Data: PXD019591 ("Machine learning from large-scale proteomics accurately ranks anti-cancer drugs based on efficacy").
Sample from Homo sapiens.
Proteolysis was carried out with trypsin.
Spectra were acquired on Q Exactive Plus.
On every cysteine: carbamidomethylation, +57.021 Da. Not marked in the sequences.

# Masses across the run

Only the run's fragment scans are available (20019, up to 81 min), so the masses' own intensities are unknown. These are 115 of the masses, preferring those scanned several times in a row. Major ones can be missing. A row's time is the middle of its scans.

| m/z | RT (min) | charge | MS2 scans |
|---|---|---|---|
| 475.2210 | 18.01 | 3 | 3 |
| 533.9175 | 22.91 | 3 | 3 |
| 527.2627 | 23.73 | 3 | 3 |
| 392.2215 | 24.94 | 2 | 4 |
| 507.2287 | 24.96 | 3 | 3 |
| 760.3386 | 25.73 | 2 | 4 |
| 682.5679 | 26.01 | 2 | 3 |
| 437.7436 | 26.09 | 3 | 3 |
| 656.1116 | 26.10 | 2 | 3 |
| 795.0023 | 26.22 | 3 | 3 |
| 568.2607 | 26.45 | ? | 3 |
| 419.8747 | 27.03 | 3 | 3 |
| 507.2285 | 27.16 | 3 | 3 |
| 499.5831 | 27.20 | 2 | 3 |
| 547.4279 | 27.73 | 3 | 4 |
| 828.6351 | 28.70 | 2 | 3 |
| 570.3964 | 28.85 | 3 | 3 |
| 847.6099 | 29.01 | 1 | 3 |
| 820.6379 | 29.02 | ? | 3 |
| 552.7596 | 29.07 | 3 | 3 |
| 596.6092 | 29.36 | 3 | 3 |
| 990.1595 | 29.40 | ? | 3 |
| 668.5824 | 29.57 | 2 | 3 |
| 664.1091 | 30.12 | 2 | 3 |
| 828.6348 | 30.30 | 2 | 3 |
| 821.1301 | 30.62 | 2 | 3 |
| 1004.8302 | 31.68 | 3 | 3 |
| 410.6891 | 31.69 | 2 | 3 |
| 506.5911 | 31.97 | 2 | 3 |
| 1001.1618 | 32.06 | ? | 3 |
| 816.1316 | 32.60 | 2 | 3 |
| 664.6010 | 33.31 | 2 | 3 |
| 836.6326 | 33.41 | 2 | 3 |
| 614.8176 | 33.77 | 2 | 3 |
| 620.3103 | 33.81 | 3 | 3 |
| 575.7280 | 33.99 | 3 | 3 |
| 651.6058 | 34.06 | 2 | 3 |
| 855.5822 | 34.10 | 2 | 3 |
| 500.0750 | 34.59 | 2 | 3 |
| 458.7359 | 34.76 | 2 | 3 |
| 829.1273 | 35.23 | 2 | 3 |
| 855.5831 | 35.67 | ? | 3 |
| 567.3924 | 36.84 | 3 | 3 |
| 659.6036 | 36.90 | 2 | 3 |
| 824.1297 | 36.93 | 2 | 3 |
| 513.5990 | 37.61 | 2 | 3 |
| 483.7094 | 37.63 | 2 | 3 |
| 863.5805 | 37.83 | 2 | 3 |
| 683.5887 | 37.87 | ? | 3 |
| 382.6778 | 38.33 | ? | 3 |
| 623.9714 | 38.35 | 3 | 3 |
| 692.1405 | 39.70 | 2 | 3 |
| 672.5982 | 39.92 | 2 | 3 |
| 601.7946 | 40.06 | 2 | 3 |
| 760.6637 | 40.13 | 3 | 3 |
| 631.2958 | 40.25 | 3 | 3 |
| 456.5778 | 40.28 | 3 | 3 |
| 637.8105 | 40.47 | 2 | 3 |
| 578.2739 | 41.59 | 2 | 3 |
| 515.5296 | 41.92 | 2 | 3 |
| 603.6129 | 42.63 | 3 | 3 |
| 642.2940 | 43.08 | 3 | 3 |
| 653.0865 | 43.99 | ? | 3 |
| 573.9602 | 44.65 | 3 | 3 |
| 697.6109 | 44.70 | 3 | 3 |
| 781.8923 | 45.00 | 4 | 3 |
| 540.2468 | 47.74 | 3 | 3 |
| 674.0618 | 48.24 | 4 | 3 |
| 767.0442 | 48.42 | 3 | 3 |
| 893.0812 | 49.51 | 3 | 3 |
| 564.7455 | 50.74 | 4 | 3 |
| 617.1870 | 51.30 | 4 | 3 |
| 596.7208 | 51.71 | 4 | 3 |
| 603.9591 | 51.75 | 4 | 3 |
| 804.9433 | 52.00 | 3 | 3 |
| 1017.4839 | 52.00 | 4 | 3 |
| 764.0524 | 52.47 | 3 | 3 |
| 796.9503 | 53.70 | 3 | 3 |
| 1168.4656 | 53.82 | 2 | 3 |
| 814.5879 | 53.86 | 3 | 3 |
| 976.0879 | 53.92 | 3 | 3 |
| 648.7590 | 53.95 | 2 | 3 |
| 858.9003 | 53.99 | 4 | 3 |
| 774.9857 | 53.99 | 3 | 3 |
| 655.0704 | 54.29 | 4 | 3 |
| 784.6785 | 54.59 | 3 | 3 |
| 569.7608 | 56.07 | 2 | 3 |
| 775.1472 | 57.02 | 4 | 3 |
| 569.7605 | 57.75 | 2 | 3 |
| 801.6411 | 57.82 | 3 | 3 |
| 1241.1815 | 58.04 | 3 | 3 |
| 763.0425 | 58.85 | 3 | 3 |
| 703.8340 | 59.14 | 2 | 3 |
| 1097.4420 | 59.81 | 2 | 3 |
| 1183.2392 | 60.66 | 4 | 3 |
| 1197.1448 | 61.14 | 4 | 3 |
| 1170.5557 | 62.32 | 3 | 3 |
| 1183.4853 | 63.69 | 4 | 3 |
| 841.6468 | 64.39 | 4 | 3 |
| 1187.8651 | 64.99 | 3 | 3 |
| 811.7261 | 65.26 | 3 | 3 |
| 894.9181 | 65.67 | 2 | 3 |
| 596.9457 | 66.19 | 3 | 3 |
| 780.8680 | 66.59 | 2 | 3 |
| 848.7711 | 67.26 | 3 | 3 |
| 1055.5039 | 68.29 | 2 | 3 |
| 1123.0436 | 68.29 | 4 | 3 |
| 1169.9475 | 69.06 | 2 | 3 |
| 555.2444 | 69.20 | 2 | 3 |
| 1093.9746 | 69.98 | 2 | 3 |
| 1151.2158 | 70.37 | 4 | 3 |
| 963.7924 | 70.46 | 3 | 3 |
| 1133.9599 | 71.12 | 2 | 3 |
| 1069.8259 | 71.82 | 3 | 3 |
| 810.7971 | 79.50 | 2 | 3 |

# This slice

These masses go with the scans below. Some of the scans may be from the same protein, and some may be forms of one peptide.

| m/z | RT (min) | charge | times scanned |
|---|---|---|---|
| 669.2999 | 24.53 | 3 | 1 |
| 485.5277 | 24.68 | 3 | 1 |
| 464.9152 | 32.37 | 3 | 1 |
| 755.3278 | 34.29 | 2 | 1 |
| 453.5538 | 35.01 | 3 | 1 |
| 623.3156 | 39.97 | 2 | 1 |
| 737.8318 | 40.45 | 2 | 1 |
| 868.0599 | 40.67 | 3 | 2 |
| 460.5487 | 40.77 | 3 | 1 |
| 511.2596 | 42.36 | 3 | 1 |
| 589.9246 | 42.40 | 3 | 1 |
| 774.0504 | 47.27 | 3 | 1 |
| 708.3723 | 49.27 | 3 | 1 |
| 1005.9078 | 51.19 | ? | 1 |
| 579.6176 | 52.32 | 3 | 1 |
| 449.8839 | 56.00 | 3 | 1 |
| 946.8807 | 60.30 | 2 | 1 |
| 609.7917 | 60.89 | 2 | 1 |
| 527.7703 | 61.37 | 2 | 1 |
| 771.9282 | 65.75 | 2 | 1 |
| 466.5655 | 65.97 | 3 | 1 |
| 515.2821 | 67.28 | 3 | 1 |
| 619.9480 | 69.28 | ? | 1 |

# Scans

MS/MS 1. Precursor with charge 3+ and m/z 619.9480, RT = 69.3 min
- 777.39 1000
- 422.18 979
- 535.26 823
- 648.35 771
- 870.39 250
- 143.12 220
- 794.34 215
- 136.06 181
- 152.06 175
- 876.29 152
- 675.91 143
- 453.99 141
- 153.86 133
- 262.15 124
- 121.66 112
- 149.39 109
Hits:
#1 GLGTDEDS[+79.9663]LIEIICSR | likely, 70%
#2 GLGT[+79.9663]DEDSLIEIICSR | unlikely, 20%
Localization is not certain.
From: Annexin A2 (ANXA2, P07355) (or a close relative)
Peak identities, taking the likeliest candidate:
- a2, 143.12
- y2, 262.15
- y3, 422.18
- y4, 535.26
- y5, 648.35
- y6, 777.39
- b9-H3PO4, 870.39

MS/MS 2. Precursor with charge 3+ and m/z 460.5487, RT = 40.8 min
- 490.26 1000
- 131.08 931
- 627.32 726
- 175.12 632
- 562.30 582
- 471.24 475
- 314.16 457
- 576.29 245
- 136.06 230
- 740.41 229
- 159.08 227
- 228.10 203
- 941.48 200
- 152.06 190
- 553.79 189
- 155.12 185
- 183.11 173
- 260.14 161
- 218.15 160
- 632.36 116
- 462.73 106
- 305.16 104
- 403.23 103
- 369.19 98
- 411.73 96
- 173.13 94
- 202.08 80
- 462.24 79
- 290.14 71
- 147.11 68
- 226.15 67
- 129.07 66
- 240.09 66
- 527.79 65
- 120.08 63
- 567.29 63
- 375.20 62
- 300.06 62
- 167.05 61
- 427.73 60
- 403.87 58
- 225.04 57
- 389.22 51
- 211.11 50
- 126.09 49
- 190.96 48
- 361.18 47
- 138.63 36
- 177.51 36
Hits:
#1 SAS[+79.9663]LSNLHSLDR | confident, 98%
From: Protein chibby homolog 1 (CBY1, Q9Y3M2)
Peak identities:
- a2, 131.08
- b2, 159.08
- y1, 175.12
- int. SN, 202.08
- b3-H3PO4, 228.10
- y2, 290.14
- y5-H2O++, 305.16
- y5++, 314.16
- y3, 403.23
- y7++, 427.73
- y8-H2O++, 462.24
- y8-NH3++, 462.73
- y8++, 471.24
- y4, 490.26
- y9++, 527.79
- y10-H3PO4++, 562.30
- y5, 627.32
- y6, 740.41
- y8, 941.48

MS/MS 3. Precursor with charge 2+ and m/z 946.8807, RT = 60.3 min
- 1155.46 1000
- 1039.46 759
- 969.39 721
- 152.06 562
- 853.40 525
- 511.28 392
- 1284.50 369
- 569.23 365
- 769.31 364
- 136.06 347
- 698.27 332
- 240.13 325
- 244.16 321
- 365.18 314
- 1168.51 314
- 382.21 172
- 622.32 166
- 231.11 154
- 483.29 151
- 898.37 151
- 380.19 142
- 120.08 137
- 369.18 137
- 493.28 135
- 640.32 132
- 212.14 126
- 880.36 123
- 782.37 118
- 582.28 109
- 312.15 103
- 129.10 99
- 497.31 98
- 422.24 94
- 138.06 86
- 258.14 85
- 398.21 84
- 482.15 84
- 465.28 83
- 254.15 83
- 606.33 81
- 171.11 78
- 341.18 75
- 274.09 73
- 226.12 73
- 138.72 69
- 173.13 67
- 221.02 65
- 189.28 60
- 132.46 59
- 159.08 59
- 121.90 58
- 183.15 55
Hits:
#1 ASLGS[+79.9663]LEGEAEAEASS[+79.9663]PK | probable, 85%
#2 ASLGS[+79.9663]LEGEAEAEAS[+79.9663]SPK | unlikely, 10%
#3 AS[+79.9663]LGSLEGEAEAEASS[+79.9663]PK | unlikely, 5%
Localization is not certain.
From: Neuroblast differentiation-associated protein AHNAK (AHNAK, Q09666)
Peak identities, taking the likeliest candidate:
- y1-H2O, 129.10
- b2, 159.08
- int. LG, 171.11
- int. SLG-H2O, 240.13
- y2, 244.16
- b3-H2O, 254.15
- int. SLG, 258.14
- b5-H3PO4, 398.21
- b6-H3PO4, 511.28
- y5, 569.23
- b7-H3PO4, 640.32
- y6, 698.27
- y7, 769.31
- y9, 969.39
- y11, 1155.46
- y12, 1284.50

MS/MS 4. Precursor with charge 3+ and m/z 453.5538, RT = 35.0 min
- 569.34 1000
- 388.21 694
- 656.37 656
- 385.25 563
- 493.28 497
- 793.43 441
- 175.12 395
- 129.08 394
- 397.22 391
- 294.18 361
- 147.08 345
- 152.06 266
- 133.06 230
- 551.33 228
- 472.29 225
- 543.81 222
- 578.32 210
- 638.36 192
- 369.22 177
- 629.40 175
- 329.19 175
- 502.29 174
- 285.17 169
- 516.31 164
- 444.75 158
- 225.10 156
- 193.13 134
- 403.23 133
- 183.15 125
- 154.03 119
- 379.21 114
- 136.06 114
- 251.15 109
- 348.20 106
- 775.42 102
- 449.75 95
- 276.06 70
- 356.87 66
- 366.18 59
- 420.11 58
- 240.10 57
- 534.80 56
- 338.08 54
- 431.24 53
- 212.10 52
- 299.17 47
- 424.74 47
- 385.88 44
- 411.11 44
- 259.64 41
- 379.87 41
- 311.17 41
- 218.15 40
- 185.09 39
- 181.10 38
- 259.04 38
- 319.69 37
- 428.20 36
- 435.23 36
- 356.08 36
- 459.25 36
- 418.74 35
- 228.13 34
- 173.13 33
Hits:
#1 SST[+79.9663]PLHSPSPIR | probable, 90%
From: BAG family molecular chaperone regulator 3 (BAG3, O95817)
Peak identities:
- a2, 147.08
- y1, 175.12
- int. SP, 185.09
- y3++, 193.13
- int. HS, 225.10
- y4-NH3++, 228.13
- int. LH, 251.15
- y5++, 285.17
- y6-H2O++, 319.69
- b3-H2O, 338.08
- int. PLH, 348.20
- b3, 356.08
- y3, 385.25
- y7-H2O++, 388.21
- y7++, 397.22
- int. PLHS, 435.23
- y8-H2O++, 444.75
- y4, 472.29
- y9-H2O++, 493.28
- y9++, 502.29
- y10-H3PO4++, 543.81
- y5-H2O, 551.33
- y5, 569.34
- y6-H2O, 638.36
- y6, 656.37
- y7-H2O, 775.42
- y7, 793.43

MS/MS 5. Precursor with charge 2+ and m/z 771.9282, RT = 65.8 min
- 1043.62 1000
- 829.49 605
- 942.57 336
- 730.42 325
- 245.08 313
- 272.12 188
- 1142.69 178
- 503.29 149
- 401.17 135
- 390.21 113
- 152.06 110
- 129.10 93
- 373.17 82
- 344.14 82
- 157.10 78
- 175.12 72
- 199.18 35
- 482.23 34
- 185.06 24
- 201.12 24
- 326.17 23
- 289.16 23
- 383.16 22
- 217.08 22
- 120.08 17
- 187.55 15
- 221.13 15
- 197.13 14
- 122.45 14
Hits:
#1 GVDEVTIVNILTNR | confident, 99%
From: Annexin A2 (ANXA2, P07355)
Peak identities:
- a2, 129.10
- b2, 157.10
- y1, 175.12
- int. VT, 201.12
- int. DE-CO, 217.08
- int. DE, 245.08
- b3, 272.12
- y2, 289.16
- int. VDE, 344.14
- a4, 373.17
- b4-H2O, 383.16
- y3, 390.21
- b4, 401.17
- b5-H2O, 482.23
- y4, 503.29
- y6, 730.42
- y7, 829.49
- y8, 942.57
- y9, 1043.62
- y10, 1142.69

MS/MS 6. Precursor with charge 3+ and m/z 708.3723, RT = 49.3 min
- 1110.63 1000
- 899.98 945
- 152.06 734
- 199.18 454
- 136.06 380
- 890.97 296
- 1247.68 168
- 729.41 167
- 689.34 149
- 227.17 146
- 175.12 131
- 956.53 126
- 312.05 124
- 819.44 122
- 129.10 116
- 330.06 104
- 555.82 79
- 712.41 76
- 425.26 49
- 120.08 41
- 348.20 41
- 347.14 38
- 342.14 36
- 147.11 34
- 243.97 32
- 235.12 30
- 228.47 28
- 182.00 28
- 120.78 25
Hits:
#1 ILGSQS[+79.9663]PLHPSTLSTVIHR | likely, 70%
#2 ILGS[+79.9663]QSPLHPSTLSTVIHR | unlikely, 20%
Localization is not certain.
From: Growth factor receptor-bound protein 10 (GRB10, Q13322)
Peak identities, taking the likeliest candidate:
- y1, 175.12
- a2, 199.18
- b2, 227.17
- int. HP, 235.12
- int. PLH, 348.20
- y3, 425.26
- y10++, 555.82
- y6, 712.41
- y13++, 729.41
- y17-H3PO4++, 899.98
- y18-H3PO4++, 956.53
- y10, 1110.63
- y11, 1247.68

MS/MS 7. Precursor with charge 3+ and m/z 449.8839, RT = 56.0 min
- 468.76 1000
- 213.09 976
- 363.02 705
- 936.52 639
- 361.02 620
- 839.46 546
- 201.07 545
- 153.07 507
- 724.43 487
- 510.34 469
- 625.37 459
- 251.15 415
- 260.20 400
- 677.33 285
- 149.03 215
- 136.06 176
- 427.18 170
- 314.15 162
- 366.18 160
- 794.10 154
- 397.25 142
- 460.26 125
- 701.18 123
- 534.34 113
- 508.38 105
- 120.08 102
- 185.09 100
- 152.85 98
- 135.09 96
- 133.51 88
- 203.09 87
Hits:
#1 IS[+79.9663]MPDVDLHLK | confident, 99%
From: Neuroblast differentiation-associated protein AHNAK (AHNAK, Q09666)
Peak identities:
- int. PD-CO, 185.09
- int. PD, 213.09
- int. LH, 251.15
- y2, 260.20
- b3-H3PO4, 314.15
- int. DLH, 366.18
- y3, 397.25
- int. PDVD, 427.18
- y8++, 468.76
- y4, 510.34
- y5, 625.37
- int. PDVDLH, 677.33
- y6, 724.43
- y7, 839.46
- y8, 936.52

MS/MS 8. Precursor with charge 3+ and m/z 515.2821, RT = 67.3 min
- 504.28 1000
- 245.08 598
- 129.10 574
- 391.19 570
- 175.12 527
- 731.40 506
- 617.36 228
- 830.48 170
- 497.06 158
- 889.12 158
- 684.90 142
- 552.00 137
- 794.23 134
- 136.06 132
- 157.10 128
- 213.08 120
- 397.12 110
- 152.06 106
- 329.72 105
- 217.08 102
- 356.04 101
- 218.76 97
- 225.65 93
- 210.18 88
Against scan 5, the neutral mass is about 0.98 Da heavier. The peaks in common include that scan's b2 and y1. Shifted by that mass: that scan's y3 to 391.19, y4 to 504.28, y6 to 731.40, y7 to 830.48.
Hits:
#1 GVDEVTIVNILTN[+0.9840]R | confident, 98%
From: Annexin A2 (ANXA2, P07355)
Peak identities:
- a2, 129.10
- b2, 157.10
- y1, 175.12
- int. TN[+0.9840], 217.08
- int. DE, 245.08
- y3, 391.19
- y4, 504.28
- y5, 617.36
- y6, 731.40
- y7, 830.48

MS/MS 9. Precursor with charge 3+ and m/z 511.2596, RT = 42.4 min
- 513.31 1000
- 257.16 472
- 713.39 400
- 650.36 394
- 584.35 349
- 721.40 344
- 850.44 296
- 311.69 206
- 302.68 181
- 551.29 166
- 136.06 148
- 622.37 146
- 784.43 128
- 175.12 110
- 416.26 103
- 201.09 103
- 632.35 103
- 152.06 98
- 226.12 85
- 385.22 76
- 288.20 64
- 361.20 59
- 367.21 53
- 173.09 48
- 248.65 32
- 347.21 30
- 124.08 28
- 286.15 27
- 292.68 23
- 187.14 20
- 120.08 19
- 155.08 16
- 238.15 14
Hits:
#1 ERVPS[+79.9663]VAEAPQLR | confident, 99%
From: KN motif and ankyrin repeat domain-containing protein 2 (KANK2, Q63ZY3)
Peak identities:
- int. AE-CO, 173.09
- y1, 175.12
- int. AE, 201.09
- int. PQ, 226.12
- y4-NH3++, 248.65
- y4++, 257.16
- b2, 286.15
- y2, 288.20
- y5++, 292.68
- b7-H3PO4++, 361.20
- b3-H2O, 367.21
- b3, 385.22
- y3, 416.26
- y4, 513.31
- b5-H3PO4, 551.29
- y5, 584.35
- b6-H3PO4, 650.36
- y6, 713.39
- b7-H3PO4, 721.40
- y7, 784.43
- b8-H3PO4, 850.44

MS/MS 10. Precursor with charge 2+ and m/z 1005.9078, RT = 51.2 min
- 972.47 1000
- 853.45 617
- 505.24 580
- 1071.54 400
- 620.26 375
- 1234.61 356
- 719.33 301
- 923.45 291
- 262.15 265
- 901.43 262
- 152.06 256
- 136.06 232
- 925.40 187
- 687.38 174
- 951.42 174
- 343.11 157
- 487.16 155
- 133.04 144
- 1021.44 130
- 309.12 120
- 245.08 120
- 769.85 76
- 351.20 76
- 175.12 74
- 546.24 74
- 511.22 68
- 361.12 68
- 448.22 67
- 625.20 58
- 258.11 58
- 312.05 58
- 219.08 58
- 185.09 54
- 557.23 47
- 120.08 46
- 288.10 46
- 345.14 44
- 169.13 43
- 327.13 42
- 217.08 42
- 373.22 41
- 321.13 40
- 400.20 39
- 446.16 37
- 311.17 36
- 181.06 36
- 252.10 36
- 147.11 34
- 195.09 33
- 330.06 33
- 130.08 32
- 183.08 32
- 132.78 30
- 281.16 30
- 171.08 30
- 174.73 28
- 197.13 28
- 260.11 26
Hits:
#1 EACGSSSYVAS[+79.9663]IVDGGESR | confident, 99%
From: RNA-binding motif protein, Y chromosome, family 1 member C (RBMY1C, P0DJD4) (or a close relative)
Peak identities:
- Imm-C(cam), 133.04
- y1, 175.12
- b2-H2O, 183.08
- int. ES, 217.08
- y2, 262.15
- b3-H2O, 343.11
- b3, 361.12
- y4, 448.22
- b5-H2O, 487.16
- y5, 505.24
- y6, 620.26
- y7, 719.33
- y9-H3PO4, 901.43
- y10-H3PO4, 972.47
- y11-H3PO4, 1071.54
- y12-H3PO4, 1234.61

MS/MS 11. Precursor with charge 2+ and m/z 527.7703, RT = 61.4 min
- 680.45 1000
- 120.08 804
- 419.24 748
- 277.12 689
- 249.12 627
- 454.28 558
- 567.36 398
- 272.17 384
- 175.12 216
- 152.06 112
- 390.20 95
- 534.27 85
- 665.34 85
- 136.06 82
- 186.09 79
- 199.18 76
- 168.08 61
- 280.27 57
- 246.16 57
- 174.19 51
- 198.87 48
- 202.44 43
Hits:
#1 FELILS[+79.9663]PR | confident, 99%
From: Stathmin (STMN1, P16949)
Peak identities:
- Imm-F, 120.08
- y1, 175.12
- a2, 249.12
- y2, 272.17
- b2, 277.12
- b3, 390.20
- y4-H3PO4, 454.28
- y5-H3PO4, 567.36
- y5, 665.34
- y6-H3PO4, 680.45

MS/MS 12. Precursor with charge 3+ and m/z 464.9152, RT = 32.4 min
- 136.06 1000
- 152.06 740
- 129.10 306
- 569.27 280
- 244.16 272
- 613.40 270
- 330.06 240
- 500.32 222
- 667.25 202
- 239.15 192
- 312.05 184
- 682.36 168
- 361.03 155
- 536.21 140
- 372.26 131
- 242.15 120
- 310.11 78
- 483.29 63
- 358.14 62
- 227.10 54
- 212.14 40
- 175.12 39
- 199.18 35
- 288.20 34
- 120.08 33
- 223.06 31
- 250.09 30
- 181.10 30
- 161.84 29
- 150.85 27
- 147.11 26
Hits:
#1 KT[+79.9663]PEMIIQKPK | confident, 99%
From: Neuroblast differentiation-associated protein AHNAK (AHNAK, Q09666)
Peak identities:
- y1-H2O, 129.10
- y1, 147.11
- b2-H3PO4, 212.14
- y4-NH3++, 242.15
- y2, 244.16
- b2, 310.11
- int. PEM, 358.14
- y3, 372.26
- y4-NH3, 483.29
- y4, 500.32
- b4, 536.21
- b5-H3PO4, 569.27
- y5, 613.40
- b5, 667.25
- b6-H3PO4, 682.36

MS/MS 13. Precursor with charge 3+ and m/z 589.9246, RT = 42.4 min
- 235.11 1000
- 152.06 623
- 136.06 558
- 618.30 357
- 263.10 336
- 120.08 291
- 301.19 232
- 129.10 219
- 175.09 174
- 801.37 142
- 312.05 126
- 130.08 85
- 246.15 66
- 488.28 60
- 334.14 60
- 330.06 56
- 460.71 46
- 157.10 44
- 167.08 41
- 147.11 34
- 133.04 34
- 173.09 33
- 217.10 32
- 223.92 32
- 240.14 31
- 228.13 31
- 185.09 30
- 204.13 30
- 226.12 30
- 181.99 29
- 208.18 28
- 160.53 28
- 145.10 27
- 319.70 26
Hits:
#1 DFATPSLHTSDQS[+79.9663]PGK | likely, 75%
#2 DFATPSLHTS[+79.9663]DQSPGK | unlikely, 10%
#3 something else | unlikely, 15%
Localization is not certain.
From: E3 ubiquitin-protein ligase RNF213 (RNF213, Q63HN8)
Peak identities, taking the likeliest candidate:
- Imm-F, 120.08
- y1-H2O, 129.10
- y1, 147.11
- int. PS-CO, 157.10
- int. PS-H2O, 167.08
- int. PS, 185.09
- y2, 204.13
- a2, 235.11
- b2, 263.10
- y3, 301.19
- b3, 334.14
- y12-H3PO4++, 618.30
- y8-H3PO4, 801.37

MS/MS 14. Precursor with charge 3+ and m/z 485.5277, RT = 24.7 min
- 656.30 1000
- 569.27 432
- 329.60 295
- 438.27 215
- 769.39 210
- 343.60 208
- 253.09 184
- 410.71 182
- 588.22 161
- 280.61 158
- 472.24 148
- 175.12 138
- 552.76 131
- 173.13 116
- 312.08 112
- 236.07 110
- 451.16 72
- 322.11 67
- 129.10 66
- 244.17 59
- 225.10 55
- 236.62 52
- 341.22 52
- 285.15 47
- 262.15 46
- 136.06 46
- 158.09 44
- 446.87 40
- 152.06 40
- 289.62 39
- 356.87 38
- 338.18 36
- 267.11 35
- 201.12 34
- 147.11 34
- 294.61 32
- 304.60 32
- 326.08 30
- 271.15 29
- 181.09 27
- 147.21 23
Hits:
#1 DHS[+79.9663]EHLSGSSYR | confident, 99%
From: RNA-binding motif protein, Y chromosome, family 1 member C (RBMY1C, P0DJD4) (or a close relative)
Peak identities:
- y1-NH3, 158.09
- int. LS-CO, 173.13
- y1, 175.12
- int. LS, 201.12
- a2, 225.10
- b2, 253.09
- int. EH, 267.11
- b5-H3PO4++, 294.61
- b3-H3PO4, 322.11
- y2, 338.18
- b5++, 343.60
- b4-H3PO4, 451.16
- y10-H3PO4++, 552.76
- y5, 569.27
- b5-H3PO4, 588.22
- y6, 656.30
- y7, 769.39

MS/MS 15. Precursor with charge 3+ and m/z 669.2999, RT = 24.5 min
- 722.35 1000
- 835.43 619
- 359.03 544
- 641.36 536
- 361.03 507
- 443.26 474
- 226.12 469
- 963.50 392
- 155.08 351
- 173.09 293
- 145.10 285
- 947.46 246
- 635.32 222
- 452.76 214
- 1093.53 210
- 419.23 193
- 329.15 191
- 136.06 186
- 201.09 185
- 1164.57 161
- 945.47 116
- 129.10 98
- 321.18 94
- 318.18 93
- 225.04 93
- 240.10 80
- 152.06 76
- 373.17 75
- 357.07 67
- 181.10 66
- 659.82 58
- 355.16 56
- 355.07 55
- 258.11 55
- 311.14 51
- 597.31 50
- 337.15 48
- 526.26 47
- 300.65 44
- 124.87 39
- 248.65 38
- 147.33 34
Hits:
#1 SST[+79.9663]PSHGQTTATEPTPAQK | unlikely, 15%
#2 S[+79.9663]STPSHGQTTATEPTPAQK | unlikely, 15%
#3 SSTPSHGQTT[+79.9663]ATEPTPAQK | unlikely, 10%
#4 SSTPSHGQTTAT[+79.9663]EPTPAQK | unlikely, 5%
#5 something else | possible, 55%
Localization is not certain.
From: B-cell CLL/lymphoma 9 protein (BCL9, O00512), if the peptide is right
Peak identities, taking the likeliest candidate:
- y1-H2O, 129.10
- b3-H3PO4, 258.11
- y6++, 321.18
- b4-H3PO4, 355.16
- y4, 443.26
- y6, 641.36

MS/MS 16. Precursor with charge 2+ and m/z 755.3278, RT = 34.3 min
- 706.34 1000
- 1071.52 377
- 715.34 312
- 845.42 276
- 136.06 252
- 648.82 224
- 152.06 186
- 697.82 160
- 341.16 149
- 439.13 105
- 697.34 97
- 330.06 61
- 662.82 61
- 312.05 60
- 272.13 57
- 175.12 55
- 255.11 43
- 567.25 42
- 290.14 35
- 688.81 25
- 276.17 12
Hits:
#1 DRS[+79.9663]PEPGQTWTR | confident, 99%
From: Neuroblast differentiation-associated protein AHNAK (AHNAK, Q09666)
Peak identities:
- y1, 175.12
- b2-NH3, 255.11
- b2, 272.13
- y2, 276.17
- b3-H3PO4, 341.16
- b3, 439.13
- b5-H3PO4, 567.25
- y11-H3PO4++, 648.82
- y11-H2O++, 688.81
- precursor-H3PO4++, 706.34
- y7, 845.42
- y9, 1071.52

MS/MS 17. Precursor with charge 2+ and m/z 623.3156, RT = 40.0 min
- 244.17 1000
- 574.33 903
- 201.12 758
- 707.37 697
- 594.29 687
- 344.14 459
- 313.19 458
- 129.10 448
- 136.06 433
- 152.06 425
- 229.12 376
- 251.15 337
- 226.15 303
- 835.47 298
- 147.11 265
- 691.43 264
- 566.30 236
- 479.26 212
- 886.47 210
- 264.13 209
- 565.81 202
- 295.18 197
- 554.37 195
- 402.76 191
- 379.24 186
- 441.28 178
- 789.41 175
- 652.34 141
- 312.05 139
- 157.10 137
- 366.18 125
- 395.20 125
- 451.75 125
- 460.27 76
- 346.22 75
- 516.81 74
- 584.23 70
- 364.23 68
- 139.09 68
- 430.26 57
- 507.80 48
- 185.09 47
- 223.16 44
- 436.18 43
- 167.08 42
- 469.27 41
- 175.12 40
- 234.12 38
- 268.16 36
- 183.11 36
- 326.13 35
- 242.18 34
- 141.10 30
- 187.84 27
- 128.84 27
Hits:
#1 DLDLHLKS[+79.9663]PK | confident, 99%
From: Neuroblast differentiation-associated protein AHNAK (AHNAK, Q09666)
Peak identities:
- y1-H2O, 129.10
- y1, 147.11
- a2, 201.12
- int. LH-CO, 223.16
- y2-H2O, 226.15
- b2, 229.12
- int. LK, 242.18
- y2, 244.17
- int. LH, 251.15
- y3-H3PO4, 313.19
- b3-H2O, 326.13
- b3, 344.14
- y6-H3PO4++, 346.22
- int. LHL, 364.23
- int. DLH, 366.18
- int. HLK, 379.24
- y6++, 395.20
- y7-H3PO4++, 402.76
- y4-H3PO4, 441.28
- y7++, 451.75
- y8-H3PO4++, 460.27
- int. LDLH, 479.26
- y9-H3PO4++, 516.81
- y5-H3PO4, 554.37
- y9++, 565.81
- a5, 566.30
- precursor-H3PO4++, 574.33
- b5, 594.29
- y5, 652.34
- y6-H3PO4, 691.43
- b6, 707.37
- y6, 789.41
- b7, 835.47

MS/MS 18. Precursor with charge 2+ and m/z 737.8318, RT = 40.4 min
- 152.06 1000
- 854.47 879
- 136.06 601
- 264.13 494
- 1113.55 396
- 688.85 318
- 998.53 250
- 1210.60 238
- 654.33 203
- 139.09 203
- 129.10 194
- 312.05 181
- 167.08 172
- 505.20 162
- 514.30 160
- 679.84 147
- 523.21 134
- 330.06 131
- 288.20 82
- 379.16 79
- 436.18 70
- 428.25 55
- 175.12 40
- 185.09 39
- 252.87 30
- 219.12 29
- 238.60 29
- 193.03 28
Hits:
#1 S[+79.9663]PPDGSPAATPEIR | confident, 99%
From: Myc box-dependent-interacting protein 1 (BIN1, O00499)
Peak identities:
- b2-H3PO4, 167.08
- y1, 175.12
- int. SP, 185.09
- b3-H3PO4, 264.13
- y2, 288.20
- b4-H3PO4, 379.16
- b5-H3PO4, 436.18
- y4, 514.30
- b6-H3PO4, 523.21
- y13++, 654.33
- precursor-H3PO4++, 688.85
- y8, 854.47
- y10, 998.53
- y11, 1113.55
- y12, 1210.60

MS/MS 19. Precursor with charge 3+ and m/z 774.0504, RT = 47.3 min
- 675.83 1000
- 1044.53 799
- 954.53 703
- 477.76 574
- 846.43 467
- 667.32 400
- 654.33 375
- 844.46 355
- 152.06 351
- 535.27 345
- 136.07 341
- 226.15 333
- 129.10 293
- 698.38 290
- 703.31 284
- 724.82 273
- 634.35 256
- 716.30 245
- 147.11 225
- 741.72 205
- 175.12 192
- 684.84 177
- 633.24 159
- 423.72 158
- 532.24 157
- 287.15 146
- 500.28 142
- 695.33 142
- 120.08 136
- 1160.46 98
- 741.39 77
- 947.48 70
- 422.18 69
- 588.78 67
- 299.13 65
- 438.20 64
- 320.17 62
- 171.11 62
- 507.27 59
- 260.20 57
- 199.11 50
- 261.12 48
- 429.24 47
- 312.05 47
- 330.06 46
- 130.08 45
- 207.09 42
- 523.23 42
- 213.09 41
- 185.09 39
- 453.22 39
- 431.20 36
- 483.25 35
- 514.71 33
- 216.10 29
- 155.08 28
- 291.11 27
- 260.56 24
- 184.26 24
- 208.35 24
Hits:
#1 SQS[+79.9663]HLPYFTPKPPQDSAVIK | likely, 70%
#2 S[+79.9663]QSHLPYFTPKPPQDSAVIK | unlikely, 20%
Localization is not certain.
From: Isoform 2 of Pleckstrin homology domain-containing family A member 1 (PLEKHA1, Q9HB21-2) (or a close relative)
Peak identities, taking the likeliest candidate:
- Imm-F, 120.08
- y1-H2O, 129.10
- y1, 147.11
- b2, 216.10
- y2, 260.20
- b4-H3PO4, 422.18
- y8++, 429.24
- int. PPQD, 438.20
- y9++, 477.76
- b5-H3PO4, 535.27
- b5, 633.24
- precursor-H3PO4+++, 741.39
- y15++, 844.46
- y9, 954.53
- y18-NH3++, 1044.53

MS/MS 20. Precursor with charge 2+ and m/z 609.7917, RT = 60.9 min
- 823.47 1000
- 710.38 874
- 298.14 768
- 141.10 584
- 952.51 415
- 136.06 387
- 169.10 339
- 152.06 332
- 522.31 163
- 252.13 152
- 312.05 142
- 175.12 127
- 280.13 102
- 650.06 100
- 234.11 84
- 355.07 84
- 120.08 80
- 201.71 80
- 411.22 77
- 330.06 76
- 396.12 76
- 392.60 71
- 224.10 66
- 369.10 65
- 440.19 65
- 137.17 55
Hits:
#1 S[+79.9663]VELTSSLFR | confident, 99%
From: Catenin beta-1 (CTNNB1, P35222)
Peak identities:
- Imm-F, 120.08
- b2-H3PO4, 169.10
- y1, 175.12
- b3-H3PO4, 298.14
- b3, 396.12
- b4-H3PO4, 411.22
- y4, 522.31
- y6, 710.38
- y7, 823.47
- y8, 952.51

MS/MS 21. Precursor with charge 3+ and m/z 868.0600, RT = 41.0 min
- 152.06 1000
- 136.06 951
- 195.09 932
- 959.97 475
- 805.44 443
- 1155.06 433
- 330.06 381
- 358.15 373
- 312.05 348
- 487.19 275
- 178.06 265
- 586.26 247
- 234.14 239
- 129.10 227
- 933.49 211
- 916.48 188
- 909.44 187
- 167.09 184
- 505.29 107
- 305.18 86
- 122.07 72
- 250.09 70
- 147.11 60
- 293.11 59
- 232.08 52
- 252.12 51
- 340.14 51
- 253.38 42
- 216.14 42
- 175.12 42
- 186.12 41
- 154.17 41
Hits:
#1 GHYEVTGS[+79.9663]DDETGKLQGSGVSLASK | possible, 60%
#2 GHYEVTGSDDET[+79.9663]GKLQGSGVSLASK | unlikely, 25%
#3 something else | unlikely, 15%
Localization is not certain.
From: Neuroblast differentiation-associated protein AHNAK (AHNAK, Q09666)
Peak identities, taking the likeliest candidate:
- y1-H2O, 129.10
- y1, 147.11
- a2, 167.09
- int. GK, 186.12
- b2, 195.09
- y2-H2O, 216.14
- y2, 234.14
- int. YE, 293.11
- y3, 305.18
- b3-H2O, 340.14
- b3, 358.15
- b4, 487.19
- y5, 505.29
- b5, 586.26
- y9, 805.44
- y19-H3PO4++, 909.44
- y10-NH3, 916.48
- y10, 933.49
- y20-H3PO4++, 959.97

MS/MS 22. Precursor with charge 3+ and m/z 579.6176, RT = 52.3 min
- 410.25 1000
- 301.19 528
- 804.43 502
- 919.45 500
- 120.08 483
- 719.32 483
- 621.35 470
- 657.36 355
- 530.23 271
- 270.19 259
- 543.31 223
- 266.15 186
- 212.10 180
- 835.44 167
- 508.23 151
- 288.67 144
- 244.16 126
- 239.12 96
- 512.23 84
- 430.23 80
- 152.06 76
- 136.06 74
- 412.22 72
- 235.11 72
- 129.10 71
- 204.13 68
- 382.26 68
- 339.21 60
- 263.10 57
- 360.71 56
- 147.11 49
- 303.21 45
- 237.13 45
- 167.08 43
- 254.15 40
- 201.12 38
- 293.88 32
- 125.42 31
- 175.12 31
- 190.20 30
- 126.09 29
Hits:
#1 RIS[+79.9663]APNVDFNLEGPK | confident, 99%
From: Neuroblast differentiation-associated protein AHNAK (AHNAK, Q09666)
Peak identities:
- Imm-F, 120.08
- y1-H2O, 129.10
- y1, 147.11
- int. PN, 212.10
- int. DF-CO, 235.11
- y2, 244.16
- b5-H3PO4++, 254.15
- int. DF, 263.10
- b2, 270.19
- y3, 301.19
- b3-H3PO4, 339.21
- b7-H3PO4++, 360.71
- b4-H3PO4, 410.25
- y4-H2O, 412.22
- y4, 430.23
- b4, 508.23
- y5, 543.31
- b6-H3PO4, 621.35
- y6, 657.36
- b6, 719.32
- y7, 804.43
- b8-H3PO4, 835.44
- y8, 919.45

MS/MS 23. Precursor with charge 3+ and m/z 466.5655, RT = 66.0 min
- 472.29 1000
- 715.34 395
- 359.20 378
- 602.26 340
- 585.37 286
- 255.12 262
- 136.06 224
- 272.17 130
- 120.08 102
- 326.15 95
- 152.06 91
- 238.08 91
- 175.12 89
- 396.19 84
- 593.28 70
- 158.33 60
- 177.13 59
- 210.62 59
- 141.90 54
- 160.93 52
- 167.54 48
Hits:
#1 S[+79.9663]GQAFELILSPR | confident, 99%
From: Stathmin (STMN1, P16949)
Peak identities:
- Imm-F, 120.08
- y1, 175.12
- y2, 272.17
- b4-H3PO4, 326.15
- y3, 359.20
- y4, 472.29
- y5, 585.37
- b6-H3PO4, 602.26
- b7-H3PO4, 715.34

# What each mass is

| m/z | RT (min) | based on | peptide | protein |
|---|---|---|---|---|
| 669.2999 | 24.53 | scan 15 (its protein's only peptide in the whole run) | SST[+79.9663]PSHGQTTATEPTPAQK (only a guess) | BCL9, if the peptide is right (rests on one peptide) |
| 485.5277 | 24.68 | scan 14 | DHS[+79.9663]EHLSGSSYR | RBMY1C (or a close relative) |
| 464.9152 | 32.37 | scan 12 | KT[+79.9663]PEMIIQKPK | AHNAK |
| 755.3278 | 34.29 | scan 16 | DRS[+79.9663]PEPGQTWTR | AHNAK |
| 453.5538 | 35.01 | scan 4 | SST[+79.9663]PLHSPSPIR | BAG3 |
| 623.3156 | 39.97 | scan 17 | DLDLHLKS[+79.9663]PK | AHNAK |
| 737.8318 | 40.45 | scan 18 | S[+79.9663]PPDGSPAATPEIR | BIN1 |
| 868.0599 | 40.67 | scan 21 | GHYEVTGS[+79.9663]DDETGKLQGSGVSLASK (site uncertain) | AHNAK |
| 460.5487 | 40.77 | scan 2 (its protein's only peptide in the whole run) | SAS[+79.9663]LSNLHSLDR | CBY1 (rests on one peptide) |
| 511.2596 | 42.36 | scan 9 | ERVPS[+79.9663]VAEAPQLR | KANK2 |
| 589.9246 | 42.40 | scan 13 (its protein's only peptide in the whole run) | DFATPSLHTSDQS[+79.9663]PGK (site uncertain) | RNF213 (rests on one peptide) |
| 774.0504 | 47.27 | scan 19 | SQS[+79.9663]HLPYFTPKPPQDSAVIK (site uncertain) | PLEKHA1 (or a close relative) |
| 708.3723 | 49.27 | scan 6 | ILGSQS[+79.9663]PLHPSTLSTVIHR (site uncertain) | GRB10 |
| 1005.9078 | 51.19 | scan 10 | EACGSSSYVAS[+79.9663]IVDGGESR | RBMY1C (or a close relative) |
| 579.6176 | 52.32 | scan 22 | RIS[+79.9663]APNVDFNLEGPK | AHNAK |
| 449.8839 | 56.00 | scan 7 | IS[+79.9663]MPDVDLHLK | AHNAK |
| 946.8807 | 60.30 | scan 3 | ASLGS[+79.9663]LEGEAEAEASS[+79.9663]PK (site uncertain) | AHNAK |
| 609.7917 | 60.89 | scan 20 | S[+79.9663]VELTSSLFR | CTNNB1 |
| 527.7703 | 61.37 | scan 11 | FELILS[+79.9663]PR | STMN1 |
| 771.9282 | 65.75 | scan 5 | GVDEVTIVNILTNR | ANXA2 |
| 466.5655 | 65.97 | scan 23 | S[+79.9663]GQAFELILSPR | STMN1 |
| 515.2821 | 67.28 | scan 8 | GVDEVTIVNILTN[+0.9840]R | ANXA2 |
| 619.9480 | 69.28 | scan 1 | GLGTDEDS[+79.9663]LIEIICSR (site uncertain) | ANXA2 (or a close relative) |

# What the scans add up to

- Scans 1, 5 and 8: 2 peptides of Annexin A2 (ANXA2, P07355). These scans cover residues 50-63 and 120-135 of its 339 residues. 1 of the peptides could also come from a close relative.
- Scans 3, 7, 12, 16, 17, 21 and 22: 7 peptides of Neuroblast differentiation-associated protein AHNAK (AHNAK, Q09666). These scans cover residues 91-102, 489-499, 818-828, 2390-2399, 5446-5460, 5748-5765 and 5834-5858 of its 5890 residues.
- Scans 10 and 14: 2 peptides of RNA-binding motif protein, Y chromosome, family 1 member C (RBMY1C, P0DJD4). These scans cover residues 380-391 and 469-487 of its 496 residues. Each could also come from a close relative.
- Scans 11 and 23: 2 peptides of Stathmin (STMN1, P16949). These scans cover residues 16-27 of its 149 residues.